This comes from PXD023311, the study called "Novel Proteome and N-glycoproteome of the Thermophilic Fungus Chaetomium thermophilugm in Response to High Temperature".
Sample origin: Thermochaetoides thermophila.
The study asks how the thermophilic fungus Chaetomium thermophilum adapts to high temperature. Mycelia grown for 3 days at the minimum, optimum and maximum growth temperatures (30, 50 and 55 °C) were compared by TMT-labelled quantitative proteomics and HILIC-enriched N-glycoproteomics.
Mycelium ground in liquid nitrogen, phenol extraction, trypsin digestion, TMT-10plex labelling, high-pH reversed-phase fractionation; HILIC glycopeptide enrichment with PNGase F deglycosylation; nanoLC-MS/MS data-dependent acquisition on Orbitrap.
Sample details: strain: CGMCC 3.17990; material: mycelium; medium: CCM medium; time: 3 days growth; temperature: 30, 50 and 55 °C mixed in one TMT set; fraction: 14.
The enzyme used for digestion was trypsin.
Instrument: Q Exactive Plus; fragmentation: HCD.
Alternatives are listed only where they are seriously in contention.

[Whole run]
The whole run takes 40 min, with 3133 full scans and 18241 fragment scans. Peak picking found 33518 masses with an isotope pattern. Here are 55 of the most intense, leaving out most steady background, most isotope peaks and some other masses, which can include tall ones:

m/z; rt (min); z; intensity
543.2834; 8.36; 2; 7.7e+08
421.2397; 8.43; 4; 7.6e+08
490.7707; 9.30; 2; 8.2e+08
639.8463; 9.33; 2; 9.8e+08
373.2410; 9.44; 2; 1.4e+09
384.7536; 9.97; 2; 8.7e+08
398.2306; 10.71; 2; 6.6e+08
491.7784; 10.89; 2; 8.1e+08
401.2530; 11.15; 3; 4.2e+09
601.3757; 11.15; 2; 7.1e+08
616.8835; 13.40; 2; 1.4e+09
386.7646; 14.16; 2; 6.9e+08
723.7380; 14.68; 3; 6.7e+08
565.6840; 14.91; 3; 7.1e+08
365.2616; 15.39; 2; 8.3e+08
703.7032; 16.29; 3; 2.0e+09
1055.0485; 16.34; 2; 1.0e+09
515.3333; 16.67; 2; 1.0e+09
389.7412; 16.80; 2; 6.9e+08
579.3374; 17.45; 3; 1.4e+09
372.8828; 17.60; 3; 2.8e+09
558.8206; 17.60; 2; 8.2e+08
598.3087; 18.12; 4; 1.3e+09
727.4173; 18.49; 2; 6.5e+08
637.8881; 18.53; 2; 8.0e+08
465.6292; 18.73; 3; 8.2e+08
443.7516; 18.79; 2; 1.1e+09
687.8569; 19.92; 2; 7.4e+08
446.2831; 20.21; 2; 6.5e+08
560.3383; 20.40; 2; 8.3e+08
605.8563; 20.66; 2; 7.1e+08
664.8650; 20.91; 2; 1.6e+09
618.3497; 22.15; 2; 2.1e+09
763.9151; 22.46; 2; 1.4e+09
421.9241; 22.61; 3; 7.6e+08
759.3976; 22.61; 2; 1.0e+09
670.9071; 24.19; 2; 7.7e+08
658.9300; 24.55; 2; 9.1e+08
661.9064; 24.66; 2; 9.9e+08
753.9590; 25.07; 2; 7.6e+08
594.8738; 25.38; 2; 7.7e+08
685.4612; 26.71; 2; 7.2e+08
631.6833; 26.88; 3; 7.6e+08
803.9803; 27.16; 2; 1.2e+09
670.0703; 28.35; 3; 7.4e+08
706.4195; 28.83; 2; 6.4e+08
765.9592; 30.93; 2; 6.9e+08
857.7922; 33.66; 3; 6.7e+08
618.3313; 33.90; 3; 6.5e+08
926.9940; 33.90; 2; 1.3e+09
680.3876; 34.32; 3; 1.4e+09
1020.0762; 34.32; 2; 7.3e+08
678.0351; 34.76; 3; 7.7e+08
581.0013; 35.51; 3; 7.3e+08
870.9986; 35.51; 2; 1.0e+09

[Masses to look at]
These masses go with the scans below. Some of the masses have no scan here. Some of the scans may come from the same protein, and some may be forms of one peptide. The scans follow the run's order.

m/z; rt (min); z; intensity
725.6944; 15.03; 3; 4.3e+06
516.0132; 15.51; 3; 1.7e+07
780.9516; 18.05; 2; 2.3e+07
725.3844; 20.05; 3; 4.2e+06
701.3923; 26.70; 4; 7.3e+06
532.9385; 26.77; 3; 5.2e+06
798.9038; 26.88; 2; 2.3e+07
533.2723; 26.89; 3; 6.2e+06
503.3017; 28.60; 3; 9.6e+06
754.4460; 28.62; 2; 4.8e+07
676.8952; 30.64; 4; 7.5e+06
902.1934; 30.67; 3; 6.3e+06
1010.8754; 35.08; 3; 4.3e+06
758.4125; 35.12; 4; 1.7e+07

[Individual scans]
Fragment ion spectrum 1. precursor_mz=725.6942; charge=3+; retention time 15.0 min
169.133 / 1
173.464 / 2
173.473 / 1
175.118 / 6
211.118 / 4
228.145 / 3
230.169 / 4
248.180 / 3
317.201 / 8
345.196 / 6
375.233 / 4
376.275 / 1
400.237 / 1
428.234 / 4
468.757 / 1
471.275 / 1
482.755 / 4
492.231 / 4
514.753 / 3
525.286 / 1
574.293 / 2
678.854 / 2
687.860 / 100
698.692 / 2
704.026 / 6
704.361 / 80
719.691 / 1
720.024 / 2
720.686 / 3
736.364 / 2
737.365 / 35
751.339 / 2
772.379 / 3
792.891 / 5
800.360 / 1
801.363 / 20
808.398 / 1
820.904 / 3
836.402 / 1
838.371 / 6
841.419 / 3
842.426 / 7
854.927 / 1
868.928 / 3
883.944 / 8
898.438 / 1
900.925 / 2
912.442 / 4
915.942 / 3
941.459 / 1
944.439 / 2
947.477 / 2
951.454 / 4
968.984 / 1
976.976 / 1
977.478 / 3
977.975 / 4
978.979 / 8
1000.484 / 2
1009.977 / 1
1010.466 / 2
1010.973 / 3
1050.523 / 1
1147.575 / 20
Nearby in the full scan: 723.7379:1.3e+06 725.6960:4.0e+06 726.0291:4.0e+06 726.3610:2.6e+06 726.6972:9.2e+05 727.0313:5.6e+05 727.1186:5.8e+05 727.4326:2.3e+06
Sequence: [TMT6plex]-DM[Oxidation]PPDARPVLSSC[Carbamidomethyl]ESIR
Chance of being right: 0.99
Fragment matches: y1+ (175.118) | y3+ (375.233) | y6+ (751.339) | y7+ (838.371) | y8+ (951.454) | y9+ (1050.523) | y10+ (1147.575) | y10++ (574.293) | y12++ (687.860) | y15++ (842.426) | y16++ (915.942) | b1+ (345.196) | b2+ (492.231) | b5+ (801.363) | b7++ (514.753) | b13++ (836.402) | b14++ (900.925) | b15++ (944.439) | y12-H2O++ (678.854) | y13-H2O++ (736.364) | y16-CH4SO++ (883.944) | b2-CH4SO+ (428.234) | b3-CH4SO+ (525.286) | b5-CH4SO+ (737.365) | b6-CH4SO+ (808.398) | b11-NH3++ (704.361) | a1+ (317.201) | parent-H2O+++ (719.691) | parent-NH3+++ (720.024) | int(AR) (228.145) | tag ion (230.169)

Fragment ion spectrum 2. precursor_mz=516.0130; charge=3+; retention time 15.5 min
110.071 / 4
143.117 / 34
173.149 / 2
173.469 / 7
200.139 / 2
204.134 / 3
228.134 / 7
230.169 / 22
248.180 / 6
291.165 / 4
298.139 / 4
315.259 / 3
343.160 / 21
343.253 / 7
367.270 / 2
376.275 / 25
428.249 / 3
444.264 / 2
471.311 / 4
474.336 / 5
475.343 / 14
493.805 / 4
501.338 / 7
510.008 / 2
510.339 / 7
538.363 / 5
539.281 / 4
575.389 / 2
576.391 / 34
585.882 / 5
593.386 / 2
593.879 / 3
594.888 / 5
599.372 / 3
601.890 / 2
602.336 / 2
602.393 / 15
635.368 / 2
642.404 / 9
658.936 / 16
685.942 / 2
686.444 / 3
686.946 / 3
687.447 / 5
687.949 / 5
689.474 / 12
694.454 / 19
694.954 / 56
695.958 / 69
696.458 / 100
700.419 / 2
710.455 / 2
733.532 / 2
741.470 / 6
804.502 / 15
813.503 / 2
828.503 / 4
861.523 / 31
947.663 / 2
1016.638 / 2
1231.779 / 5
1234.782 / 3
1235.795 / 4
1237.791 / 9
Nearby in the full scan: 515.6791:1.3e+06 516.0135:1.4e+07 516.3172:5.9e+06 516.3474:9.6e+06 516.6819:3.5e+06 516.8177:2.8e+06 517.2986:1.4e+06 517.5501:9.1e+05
Sequence: [TMT6plex]-LQQTLK[TMT6plex]K[TMT6plex]
Chance of being right: 0.90
Fragment matches: y1+ (376.275) | y2+ (733.532) | y2++ (367.270) | y4+ (947.663) | y4++ (474.336) | y5++ (538.363) | y6++ (602.393) | b1+ (343.253) | b2+ (471.311) | b3+ (599.372) | b4+ (700.419) | b5+ (813.503) | b6++ (585.882) | y6-H2O++ (593.386) | y6-NH3++ (593.879) | a1+ (315.259) | parent-H2O+++ (510.008) | parent-NH3+++ (510.339) | tag ion (230.169)

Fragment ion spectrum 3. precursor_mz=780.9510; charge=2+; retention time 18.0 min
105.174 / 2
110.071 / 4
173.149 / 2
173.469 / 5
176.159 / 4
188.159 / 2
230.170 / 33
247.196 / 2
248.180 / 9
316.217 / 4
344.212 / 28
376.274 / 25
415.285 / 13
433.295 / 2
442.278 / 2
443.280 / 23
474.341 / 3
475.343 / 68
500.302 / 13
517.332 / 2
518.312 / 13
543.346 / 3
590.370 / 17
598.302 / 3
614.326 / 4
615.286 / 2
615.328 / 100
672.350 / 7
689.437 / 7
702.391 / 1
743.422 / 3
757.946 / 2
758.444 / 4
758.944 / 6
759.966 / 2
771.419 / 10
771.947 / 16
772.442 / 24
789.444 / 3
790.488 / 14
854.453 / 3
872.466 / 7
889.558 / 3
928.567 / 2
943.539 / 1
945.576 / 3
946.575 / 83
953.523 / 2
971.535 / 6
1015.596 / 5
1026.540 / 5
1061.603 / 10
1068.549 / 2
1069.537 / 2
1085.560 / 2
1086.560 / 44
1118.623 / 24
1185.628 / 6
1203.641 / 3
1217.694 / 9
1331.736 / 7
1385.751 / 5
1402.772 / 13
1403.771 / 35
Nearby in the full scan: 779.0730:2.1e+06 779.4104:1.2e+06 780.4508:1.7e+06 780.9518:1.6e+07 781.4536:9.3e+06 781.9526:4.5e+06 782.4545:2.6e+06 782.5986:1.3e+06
Sequence: [TMT6plex]-NVGN[Deamidated]GVTVDVK[TMT6plex]
Chance of being right: 0.99
Fragment matches: y1+ (376.274) | y2+ (475.343) | y3+ (590.370) | y4+ (689.437) | y5+ (790.488) | y6+ (889.558) | y7+ (946.575) | y8+ (1061.603) | y9+ (1118.623) | y10+ (1217.694) | b1+ (344.212) | b2+ (443.280) | b3+ (500.302) | b4+ (615.328) | b5+ (672.350) | b6+ (771.419) | b7+ (872.466) | b8+ (971.535) | b9+ (1086.560) | b10+ (1185.628) | y7-H2O+ (928.567) | b4-NH3+ (598.302) | b7-H2O+ (854.453) | b8-H2O+ (953.523) | b9-H2O+ (1068.549) | b9-NH3+ (1069.537) | a1+ (316.217) | a2+ (415.285) | a6+ (743.422) | a8+ (943.539) | parent-H2O++ (771.947) | parent-NH3++ (772.442) | tag ion (230.170)

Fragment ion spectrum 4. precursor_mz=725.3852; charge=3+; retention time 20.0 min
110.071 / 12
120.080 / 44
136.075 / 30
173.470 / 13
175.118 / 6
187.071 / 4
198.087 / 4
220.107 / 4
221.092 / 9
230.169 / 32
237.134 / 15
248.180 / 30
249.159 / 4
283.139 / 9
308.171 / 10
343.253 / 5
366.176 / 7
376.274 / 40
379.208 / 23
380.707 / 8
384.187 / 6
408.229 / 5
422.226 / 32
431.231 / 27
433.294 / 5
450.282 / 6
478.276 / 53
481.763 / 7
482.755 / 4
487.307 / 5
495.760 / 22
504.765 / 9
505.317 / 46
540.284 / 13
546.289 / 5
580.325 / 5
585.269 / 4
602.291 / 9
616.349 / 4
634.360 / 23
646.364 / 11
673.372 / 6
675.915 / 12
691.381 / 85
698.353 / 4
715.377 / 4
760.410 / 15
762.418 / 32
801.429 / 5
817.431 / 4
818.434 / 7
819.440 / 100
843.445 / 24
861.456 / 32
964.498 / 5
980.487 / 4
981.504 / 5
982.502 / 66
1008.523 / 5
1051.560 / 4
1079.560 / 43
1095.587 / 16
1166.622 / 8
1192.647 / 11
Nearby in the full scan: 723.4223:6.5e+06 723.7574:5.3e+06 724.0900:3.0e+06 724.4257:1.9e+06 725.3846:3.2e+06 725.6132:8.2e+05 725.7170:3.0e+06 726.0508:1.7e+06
Sequence: VHAAVPANTFAIYGAGEEK[TMT6plex]
Chance of being right: 0.99
Fragment matches: y1+ (376.274) | y2+ (505.317) | y3+ (634.360) | y4+ (691.381) | y5+ (762.418) | y6+ (819.440) | y7+ (982.502) | y8+ (1095.587) | y9+ (1166.622) | b2+ (237.134) | b3+ (308.171) | b4+ (379.208) | b5+ (478.276) | b7+ (646.364) | b8+ (760.410) | b8++ (380.707) | b9+ (861.456) | b9++ (431.231) | b10+ (1008.523) | b10++ (504.765) | b11+ (1079.560) | b11++ (540.284) | b12+ (1192.647) | y2-H2O+ (487.307) | y3-H2O+ (616.349) | y4-H2O+ (673.372) | y6-H2O+ (801.429) | y7-H2O+ (964.498) | b9-H2O+ (843.445) | b9-H2O++ (422.226) | b10-H2O++ (495.760) | b14-NH3++ (698.353) | a5+ (450.282) | a11+ (1051.560) | int(GE) (187.071) | int(YG) (221.092) | int(PAN) (283.139) | int(PANT) (384.187) | int(PANTFA) (602.291) | immonium H (110.071) | immonium F (120.080) | immonium Y (136.075) | tag ion (230.169)

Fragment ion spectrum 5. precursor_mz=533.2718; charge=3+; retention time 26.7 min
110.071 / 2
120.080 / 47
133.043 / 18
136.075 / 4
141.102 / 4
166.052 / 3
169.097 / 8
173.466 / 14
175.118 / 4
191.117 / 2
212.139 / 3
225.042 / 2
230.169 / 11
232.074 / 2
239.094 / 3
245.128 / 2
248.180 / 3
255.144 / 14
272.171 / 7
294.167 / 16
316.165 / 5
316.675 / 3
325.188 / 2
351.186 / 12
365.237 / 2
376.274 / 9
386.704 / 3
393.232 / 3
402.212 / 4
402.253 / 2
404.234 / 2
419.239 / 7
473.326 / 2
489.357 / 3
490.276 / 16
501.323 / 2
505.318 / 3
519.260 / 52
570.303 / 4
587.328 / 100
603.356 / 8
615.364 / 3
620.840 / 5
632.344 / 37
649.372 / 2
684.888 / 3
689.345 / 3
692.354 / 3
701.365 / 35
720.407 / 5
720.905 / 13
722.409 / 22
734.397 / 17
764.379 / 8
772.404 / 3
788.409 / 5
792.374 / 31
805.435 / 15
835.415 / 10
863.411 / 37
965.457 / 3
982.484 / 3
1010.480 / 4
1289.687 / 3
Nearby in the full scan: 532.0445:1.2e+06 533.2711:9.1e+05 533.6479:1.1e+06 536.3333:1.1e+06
Sequence: [TMT6plex]-SSDLC[Carbamidomethyl]AFPAFPR as its M+1 isotope
Chance of being right: 0.99
Fragment matches: y1+ (175.118) | y2+ (272.171) | y3+ (419.239) | y4+ (490.276) | y5+ (587.328) | y5++ (294.167) | y6+ (734.397) | y7+ (805.435) | y8+ (965.457) | b2+ (404.234) | b3+ (519.260) | b4+ (632.344) | b5+ (792.374) | b6+ (863.411) | b7+ (1010.480) | y2-NH3+ (255.144) | y3-NH3+ (402.212) | y5-NH3+ (570.303) | y7-NH3+ (788.409) | a5+ (764.379) | a6+ (835.415) | a7+ (982.484) | int(PA-CO) (141.102) | int(PA) (169.097) | int(C[Carbamidomethyl]A) (232.074) | int(FP) (245.128) | int(AFP) (316.165) | immonium F (120.080) | immonium C(cam) (133.043) | tag ion (230.169)

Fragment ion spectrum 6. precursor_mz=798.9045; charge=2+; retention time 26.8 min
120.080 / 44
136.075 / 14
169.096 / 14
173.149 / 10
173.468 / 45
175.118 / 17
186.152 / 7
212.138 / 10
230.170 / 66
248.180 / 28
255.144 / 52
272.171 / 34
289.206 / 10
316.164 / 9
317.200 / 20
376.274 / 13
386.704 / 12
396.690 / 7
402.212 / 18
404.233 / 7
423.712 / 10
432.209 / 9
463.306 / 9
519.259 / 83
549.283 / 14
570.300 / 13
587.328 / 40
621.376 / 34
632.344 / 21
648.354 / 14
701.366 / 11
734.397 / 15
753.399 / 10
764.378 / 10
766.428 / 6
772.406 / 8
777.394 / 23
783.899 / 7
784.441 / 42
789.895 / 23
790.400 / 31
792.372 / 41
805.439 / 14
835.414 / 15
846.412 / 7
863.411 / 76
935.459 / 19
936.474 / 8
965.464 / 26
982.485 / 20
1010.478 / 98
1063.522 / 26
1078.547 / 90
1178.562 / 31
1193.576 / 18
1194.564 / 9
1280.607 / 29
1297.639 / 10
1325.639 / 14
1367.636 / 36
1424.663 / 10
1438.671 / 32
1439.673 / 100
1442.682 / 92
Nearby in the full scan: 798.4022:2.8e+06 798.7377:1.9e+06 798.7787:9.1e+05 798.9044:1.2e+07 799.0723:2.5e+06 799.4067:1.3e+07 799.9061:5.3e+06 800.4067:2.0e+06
Sequence: [TMT6plex]-SSDLC[Carbamidomethyl]AFPAFPR
Chance of being right: 0.99
Fragment matches: y1+ (175.118) | y2+ (272.171) | y5+ (587.328) | y6+ (734.397) | y7+ (805.439) | y8+ (965.464) | y9+ (1078.547) | y10+ (1193.576) | y11+ (1280.607) | b1+ (317.200) | b2+ (404.233) | b3+ (519.259) | b4+ (632.344) | b5+ (792.372) | b6+ (863.411) | b7+ (1010.478) | b9+ (1178.562) | b10+ (1325.639) | y2-NH3+ (255.144) | y3-NH3+ (402.212) | y5-NH3+ (570.300) | a1+ (289.206) | a5+ (764.378) | a6+ (835.414) | a7+ (982.485) | a10+ (1297.639) | parent-H2O++ (789.895) | int(PA) (169.096) | int(AFP) (316.164) | immonium F (120.080) | tag ion (230.170) | parent-H2O++ 13C (790.400)
Apparently also in the isolation window: [TMT6plex]-DGFVESAQFGDNLYGTSK[TMT6plex], 3+, precursor 798.40. Ions: y1+ (376.274) | y2+ (463.306) | b3+ (549.283) | y4+ (621.376) | b4+ (648.354) | b5+ (777.394) | y5+ (784.441) | b7+ (935.459) | b8+ (1063.522)

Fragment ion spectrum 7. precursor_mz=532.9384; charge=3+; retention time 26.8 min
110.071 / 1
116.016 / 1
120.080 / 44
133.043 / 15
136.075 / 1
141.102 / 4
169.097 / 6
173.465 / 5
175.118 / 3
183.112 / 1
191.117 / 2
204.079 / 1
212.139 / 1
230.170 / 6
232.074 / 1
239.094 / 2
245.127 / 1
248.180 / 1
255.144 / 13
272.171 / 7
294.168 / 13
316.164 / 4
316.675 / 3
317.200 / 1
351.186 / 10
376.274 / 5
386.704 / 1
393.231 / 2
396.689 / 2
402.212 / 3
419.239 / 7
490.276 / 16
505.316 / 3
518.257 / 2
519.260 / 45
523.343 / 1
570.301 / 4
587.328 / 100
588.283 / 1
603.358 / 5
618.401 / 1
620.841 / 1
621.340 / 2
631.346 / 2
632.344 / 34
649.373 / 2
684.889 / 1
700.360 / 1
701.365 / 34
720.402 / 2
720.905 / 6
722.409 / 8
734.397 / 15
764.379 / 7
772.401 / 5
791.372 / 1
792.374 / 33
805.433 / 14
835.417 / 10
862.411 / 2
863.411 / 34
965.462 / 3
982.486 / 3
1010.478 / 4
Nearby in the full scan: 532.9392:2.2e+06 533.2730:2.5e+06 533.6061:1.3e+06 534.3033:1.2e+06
The same neutral mass as scan 6, in a different charge state and at about the same time. Recurring here: that scan's b6+, b7+, y1+, y2+, y5+, y6+, y7+ and y8+.
Sequence: [TMT6plex]-SSDLC[Carbamidomethyl]AFPAFPR
Chance of being right: 0.99
Fragment matches: y1+ (175.118) | y2+ (272.171) | y3+ (419.239) | y4+ (490.276) | y5+ (587.328) | y5++ (294.168) | y6+ (734.397) | y7+ (805.433) | y8+ (965.462) | b1+ (317.200) | b3+ (519.260) | b4+ (632.344) | b5+ (792.374) | b6+ (863.411) | b7+ (1010.478) | y2-NH3+ (255.144) | y3-NH3+ (402.212) | y5-NH3+ (570.301) | y10-H2O++ (588.283) | a5+ (764.379) | a6+ (835.417) | a7+ (982.486) | int(PA-CO) (141.102) | int(PA) (169.097) | int(C[Carbamidomethyl]A-CO) (204.079) | int(C[Carbamidomethyl]A) (232.074) | int(FP) (245.127) | int(AFP) (316.164) | immonium F (120.080) | immonium C(cam) (133.043) | tag ion (230.170)

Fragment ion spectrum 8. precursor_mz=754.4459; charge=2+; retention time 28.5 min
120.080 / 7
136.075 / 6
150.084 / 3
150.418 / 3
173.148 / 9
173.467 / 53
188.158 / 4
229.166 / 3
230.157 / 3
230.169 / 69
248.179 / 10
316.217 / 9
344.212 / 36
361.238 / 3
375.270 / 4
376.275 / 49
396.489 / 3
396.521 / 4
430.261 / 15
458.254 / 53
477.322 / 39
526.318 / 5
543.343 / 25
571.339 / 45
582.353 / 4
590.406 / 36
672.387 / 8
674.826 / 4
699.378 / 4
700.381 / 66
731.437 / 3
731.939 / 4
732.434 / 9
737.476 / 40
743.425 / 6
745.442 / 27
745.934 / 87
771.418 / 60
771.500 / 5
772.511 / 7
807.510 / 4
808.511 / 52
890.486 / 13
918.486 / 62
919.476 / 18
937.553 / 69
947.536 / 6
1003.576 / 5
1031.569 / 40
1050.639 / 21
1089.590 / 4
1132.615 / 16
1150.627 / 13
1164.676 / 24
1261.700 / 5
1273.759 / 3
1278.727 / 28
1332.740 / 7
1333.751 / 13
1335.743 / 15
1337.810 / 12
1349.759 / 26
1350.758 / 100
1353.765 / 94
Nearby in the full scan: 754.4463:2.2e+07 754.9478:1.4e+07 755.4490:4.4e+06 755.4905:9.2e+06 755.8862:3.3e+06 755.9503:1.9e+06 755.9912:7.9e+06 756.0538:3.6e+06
Sequence: [TMT6plex]-NNIEAFLTK[TMT6plex]
Chance of being right: 0.99
Fragment matches: y1+ (376.275) | y2+ (477.322) | y3+ (590.406) | y4+ (737.476) | y5+ (808.511) | y6+ (937.553) | y7+ (1050.639) | y8+ (1164.676) | b1+ (344.212) | b2+ (458.254) | b3+ (571.339) | b4+ (700.381) | b5+ (771.418) | b6+ (918.486) | b7+ (1031.569) | b8+ (1132.615) | a1+ (316.217) | a2+ (430.261) | a3+ (543.343) | a4+ (672.387) | a5+ (743.425) | a6+ (890.486) | a7+ (1003.576) | parent-H2O++ (745.442) | parent-NH3++ (745.934) | immonium F (120.080) | tag ion (230.169)

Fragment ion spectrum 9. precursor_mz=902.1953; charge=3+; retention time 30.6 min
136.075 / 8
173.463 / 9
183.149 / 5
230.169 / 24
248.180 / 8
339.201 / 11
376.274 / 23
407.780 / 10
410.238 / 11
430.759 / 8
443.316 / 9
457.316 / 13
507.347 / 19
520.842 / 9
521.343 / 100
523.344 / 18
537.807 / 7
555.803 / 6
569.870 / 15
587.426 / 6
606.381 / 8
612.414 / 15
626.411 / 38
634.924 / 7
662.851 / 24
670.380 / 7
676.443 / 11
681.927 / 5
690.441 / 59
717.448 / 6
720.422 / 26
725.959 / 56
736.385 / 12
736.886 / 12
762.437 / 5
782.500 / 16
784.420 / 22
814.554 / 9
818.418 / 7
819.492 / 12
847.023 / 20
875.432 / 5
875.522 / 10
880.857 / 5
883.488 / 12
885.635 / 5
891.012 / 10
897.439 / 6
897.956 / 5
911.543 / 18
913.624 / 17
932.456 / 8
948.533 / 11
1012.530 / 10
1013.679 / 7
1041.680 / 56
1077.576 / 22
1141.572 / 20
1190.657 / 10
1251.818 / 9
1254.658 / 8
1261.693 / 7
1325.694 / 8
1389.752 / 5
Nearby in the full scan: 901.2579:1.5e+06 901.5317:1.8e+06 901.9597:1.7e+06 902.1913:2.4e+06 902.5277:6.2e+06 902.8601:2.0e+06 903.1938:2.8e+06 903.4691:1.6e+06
Sequence: [TMT6plex]-K[TMT6plex]LNVQPIQAIEEVNM[Oxidation]FK[TMT6plex]
Chance of being right: 0.99
Fragment matches: y1+ (376.274) | y2+ (523.344) | y3+ (670.380) | y4+ (784.420) | y5+ (883.488) | y6+ (1012.530) | y7+ (1141.572) | y8+ (1254.658) | y9+ (1325.694) | b1+ (587.426) | b3+ (814.554) | b3++ (407.780) | b4+ (913.624) | b4++ (457.316) | b5+ (1041.680) | b5++ (521.343) | b6++ (569.870) | b7+ (1251.818) | b7++ (626.411) | b8++ (690.441) | b9++ (725.959) | b10++ (782.500) | b11++ (847.023) | b12++ (911.543) | y3-CH4SO+ (606.381) | y4-CH4SO+ (720.422) | y5-CH4SO+ (819.492) | y6-CH4SO+ (948.533) | y7-CH4SO+ (1077.576) | y8-CH4SO+ (1190.657) | y9-CH4SO+ (1261.693) | y10-CH4SO+ (1389.752) | b8-NH3++ (681.927) | b9-NH3++ (717.448) | a5+ (1013.679) | parent-CH4SO+++ (880.857) | int(QPI) (339.201) | int(PIQA) (410.238) | tag ion (230.169)

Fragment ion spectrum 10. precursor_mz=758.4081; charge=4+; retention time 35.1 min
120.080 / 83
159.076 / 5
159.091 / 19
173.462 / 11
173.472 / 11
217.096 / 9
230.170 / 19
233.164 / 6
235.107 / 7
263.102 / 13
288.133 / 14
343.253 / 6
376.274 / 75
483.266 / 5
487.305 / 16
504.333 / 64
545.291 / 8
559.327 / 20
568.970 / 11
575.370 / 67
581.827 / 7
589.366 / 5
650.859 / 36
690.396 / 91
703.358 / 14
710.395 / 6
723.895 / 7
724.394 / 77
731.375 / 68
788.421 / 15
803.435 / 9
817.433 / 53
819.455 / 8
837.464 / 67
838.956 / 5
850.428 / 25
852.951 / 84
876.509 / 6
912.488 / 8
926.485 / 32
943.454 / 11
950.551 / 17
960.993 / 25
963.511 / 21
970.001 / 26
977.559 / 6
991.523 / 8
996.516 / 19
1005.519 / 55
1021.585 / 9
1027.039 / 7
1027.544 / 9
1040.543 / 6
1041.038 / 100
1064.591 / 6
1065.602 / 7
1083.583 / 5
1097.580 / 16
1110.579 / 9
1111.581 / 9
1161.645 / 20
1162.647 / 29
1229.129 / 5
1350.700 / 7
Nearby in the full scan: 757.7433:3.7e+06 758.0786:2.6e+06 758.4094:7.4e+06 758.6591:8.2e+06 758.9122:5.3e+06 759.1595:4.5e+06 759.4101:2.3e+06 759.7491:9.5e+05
Sequence: [TMT6plex]-LTDGDPDK[TMT6plex]FWAFSAALFDAQK[TMT6plex]
Chance of being right: 0.99
Fragment matches: y1+ (376.274) | y2+ (504.333) | y3+ (575.370) | y4+ (690.396) | y5+ (837.464) | y6+ (950.551) | y7+ (1021.585) | b1+ (343.253) | b3+ (559.327) | b5+ (731.375) | b7+ (943.454) | b8++ (650.859) | b9++ (724.394) | b10++ (817.433) | b11++ (852.951) | b12++ (926.485) | b13++ (970.001) | b14++ (1005.519) | b15++ (1041.038) | b16++ (1097.580) | y2-NH3+ (487.305) | y5-H2O+ (819.455) | y9-H2O+ (1161.645) | b13-H2O++ (960.993) | b14-H2O++ (996.516) | int(SA) (159.076) | int(FS-H2O) (217.096) | int(FS) (235.107) | int(FD) (263.102) | immonium F (120.080) | immonium W (159.091) | tag ion (230.170) | y9-H2O+ 13C (1162.647)
Apparently also in the isolation window: [TMT6plex]-WGTEFIFPSTSSISTLIR, 3+, precursor 757.74. Ions: y5+ (589.366) | b4+ (703.358) | b5+ (850.428) | y8+ (876.509) | b6+ (963.511) | y9+ (977.559) | y10+ (1064.591) | b7+ (1110.579)

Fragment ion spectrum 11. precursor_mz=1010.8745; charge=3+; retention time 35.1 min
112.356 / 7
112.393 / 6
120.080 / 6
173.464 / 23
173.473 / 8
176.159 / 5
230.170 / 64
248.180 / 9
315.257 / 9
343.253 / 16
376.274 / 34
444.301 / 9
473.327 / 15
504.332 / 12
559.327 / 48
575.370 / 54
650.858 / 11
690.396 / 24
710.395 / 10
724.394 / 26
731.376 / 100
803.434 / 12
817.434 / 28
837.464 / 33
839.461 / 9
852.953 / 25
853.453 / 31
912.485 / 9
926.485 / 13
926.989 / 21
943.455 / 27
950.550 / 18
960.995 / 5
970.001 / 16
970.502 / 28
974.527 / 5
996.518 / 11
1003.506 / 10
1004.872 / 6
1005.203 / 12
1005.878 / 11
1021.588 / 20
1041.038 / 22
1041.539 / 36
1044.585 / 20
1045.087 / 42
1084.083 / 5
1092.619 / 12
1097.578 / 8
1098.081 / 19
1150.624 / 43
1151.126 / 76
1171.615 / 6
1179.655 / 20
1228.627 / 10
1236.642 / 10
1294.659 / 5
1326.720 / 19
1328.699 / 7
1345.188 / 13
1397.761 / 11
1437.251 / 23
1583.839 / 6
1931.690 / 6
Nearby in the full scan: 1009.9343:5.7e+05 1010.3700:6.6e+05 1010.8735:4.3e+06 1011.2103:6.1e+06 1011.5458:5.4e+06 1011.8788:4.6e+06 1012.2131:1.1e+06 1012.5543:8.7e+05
Same neutral mass as scan 10, at another charge and at about the same time. The peaks in common include scan 10's b16++, y1+, y2+, y3+, y4+, y5+, y6+ and y7+.
Sequence: [TMT6plex]-LTDGDPDK[TMT6plex]FWAFSAALFDAQK[TMT6plex]
Chance of being right: 0.99
Fragment matches: y1+ (376.274) | y2+ (504.332) | y3+ (575.370) | y4+ (690.396) | y5+ (837.464) | y6+ (950.550) | y7+ (1021.588) | y8+ (1092.619) | y9+ (1179.655) | y10+ (1326.720) | y11+ (1397.761) | y12+ (1583.839) | y14++ (1044.585) | y16++ (1150.624) | y18++ (1236.642) | b1+ (343.253) | b2+ (444.301) | b3+ (559.327) | b5+ (731.376) | b7+ (943.455) | b8++ (650.858) | b9++ (724.394) | b10++ (817.434) | b11++ (852.953) | b12++ (926.485) | b13++ (970.001) | b15++ (1041.038) | b16++ (1097.578) | b18++ (1228.627) | b13-H2O++ (960.995) | b14-H2O++ (996.518) | a1+ (315.257) | parent-H2O+++ (1004.872) | parent-NH3+++ (1005.203) | int(PDK[TMT6plex]FWA) (974.527) | immonium F (120.080) | tag ion (230.170) | b11++ 13C (853.453) | b12++ 13C (926.989) | b13++ 13C (970.502) | b15++ 13C (1041.539) | y14++ 13C (1045.087) | b16++ 13C (1098.081) | y16++ 13C (1151.126)

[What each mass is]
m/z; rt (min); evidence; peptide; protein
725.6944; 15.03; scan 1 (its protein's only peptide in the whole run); [TMT6plex]-DM[Oxidation]PPDARPVLSSC[Carbamidomethyl]ESIR; N-acetyltransferase-like protein (G0S7A1) (rests on one peptide)
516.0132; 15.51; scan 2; [TMT6plex]-LQQTLK[TMT6plex]K[TMT6plex]; Nascent polypeptide-associated complex subunit beta (G0S1Q0)
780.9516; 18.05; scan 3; [TMT6plex]-NVGN[Deamidated]GVTVDVK[TMT6plex]; Thioredoxin-like fold domain-containing protein (G0SBX0)
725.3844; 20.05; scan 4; VHAAVPANTFAIYGAGEEK[TMT6plex]; Nascent polypeptide-associated complex subunit beta (G0S1Q0)
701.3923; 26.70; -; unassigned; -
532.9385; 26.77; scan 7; [TMT6plex]-SSDLC[Carbamidomethyl]AFPAFPR; Protein transport protein SEC24 (G0SB06)
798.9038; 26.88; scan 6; [TMT6plex]-SSDLC[Carbamidomethyl]AFPAFPR; Protein transport protein SEC24 (G0SB06)
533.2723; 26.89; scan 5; [TMT6plex]-SSDLC[Carbamidomethyl]AFPAFPR as its M+1 isotope; Protein transport protein SEC24 (G0SB06)
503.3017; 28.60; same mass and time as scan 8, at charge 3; [TMT6plex]-NNIEAFLTK[TMT6plex]; Protein transport protein SEC24 (G0SB06)
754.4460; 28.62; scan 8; [TMT6plex]-NNIEAFLTK[TMT6plex]; Protein transport protein SEC24 (G0SB06)
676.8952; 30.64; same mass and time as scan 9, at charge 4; [TMT6plex]-K[TMT6plex]LNVQPIQAIEEVNM[Oxidation]FK[TMT6plex]; Nascent polypeptide-associated complex subunit beta (G0S1Q0)
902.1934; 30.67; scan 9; [TMT6plex]-K[TMT6plex]LNVQPIQAIEEVNM[Oxidation]FK[TMT6plex]; Nascent polypeptide-associated complex subunit beta (G0S1Q0)
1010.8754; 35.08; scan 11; [TMT6plex]-LTDGDPDK[TMT6plex]FWAFSAALFDAQK[TMT6plex]; Thioredoxin-like fold domain-containing protein (G0SBX0)
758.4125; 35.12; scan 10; [TMT6plex]-LTDGDPDK[TMT6plex]FWAFSAALFDAQK[TMT6plex]; Thioredoxin-like fold domain-containing protein (G0SBX0)

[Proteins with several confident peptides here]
- Scans 2, 4 and 9: 3 peptides of Nascent polypeptide-associated complex subunit beta (CTHT_0014390, G0S1Q0, Chaetomium thermophilum). These scans cover residues 79-101 and 114-132 of its 215 residues.
- Scans 3, 10 and 11: 2 peptides of Thioredoxin-like fold domain-containing protein (CTHT_0055090, G0SBX0, Chaetomium thermophilum). These scans cover residues 103-123 and 172-182 of its 227 residues.
- Scans 5, 6, 7 and 8: 2 peptides of Protein transport protein SEC24 (CTHT_0048450, G0SB06, Chaetomium thermophilum). These scans cover residues 430-438 and 607-618 of its 942 residues.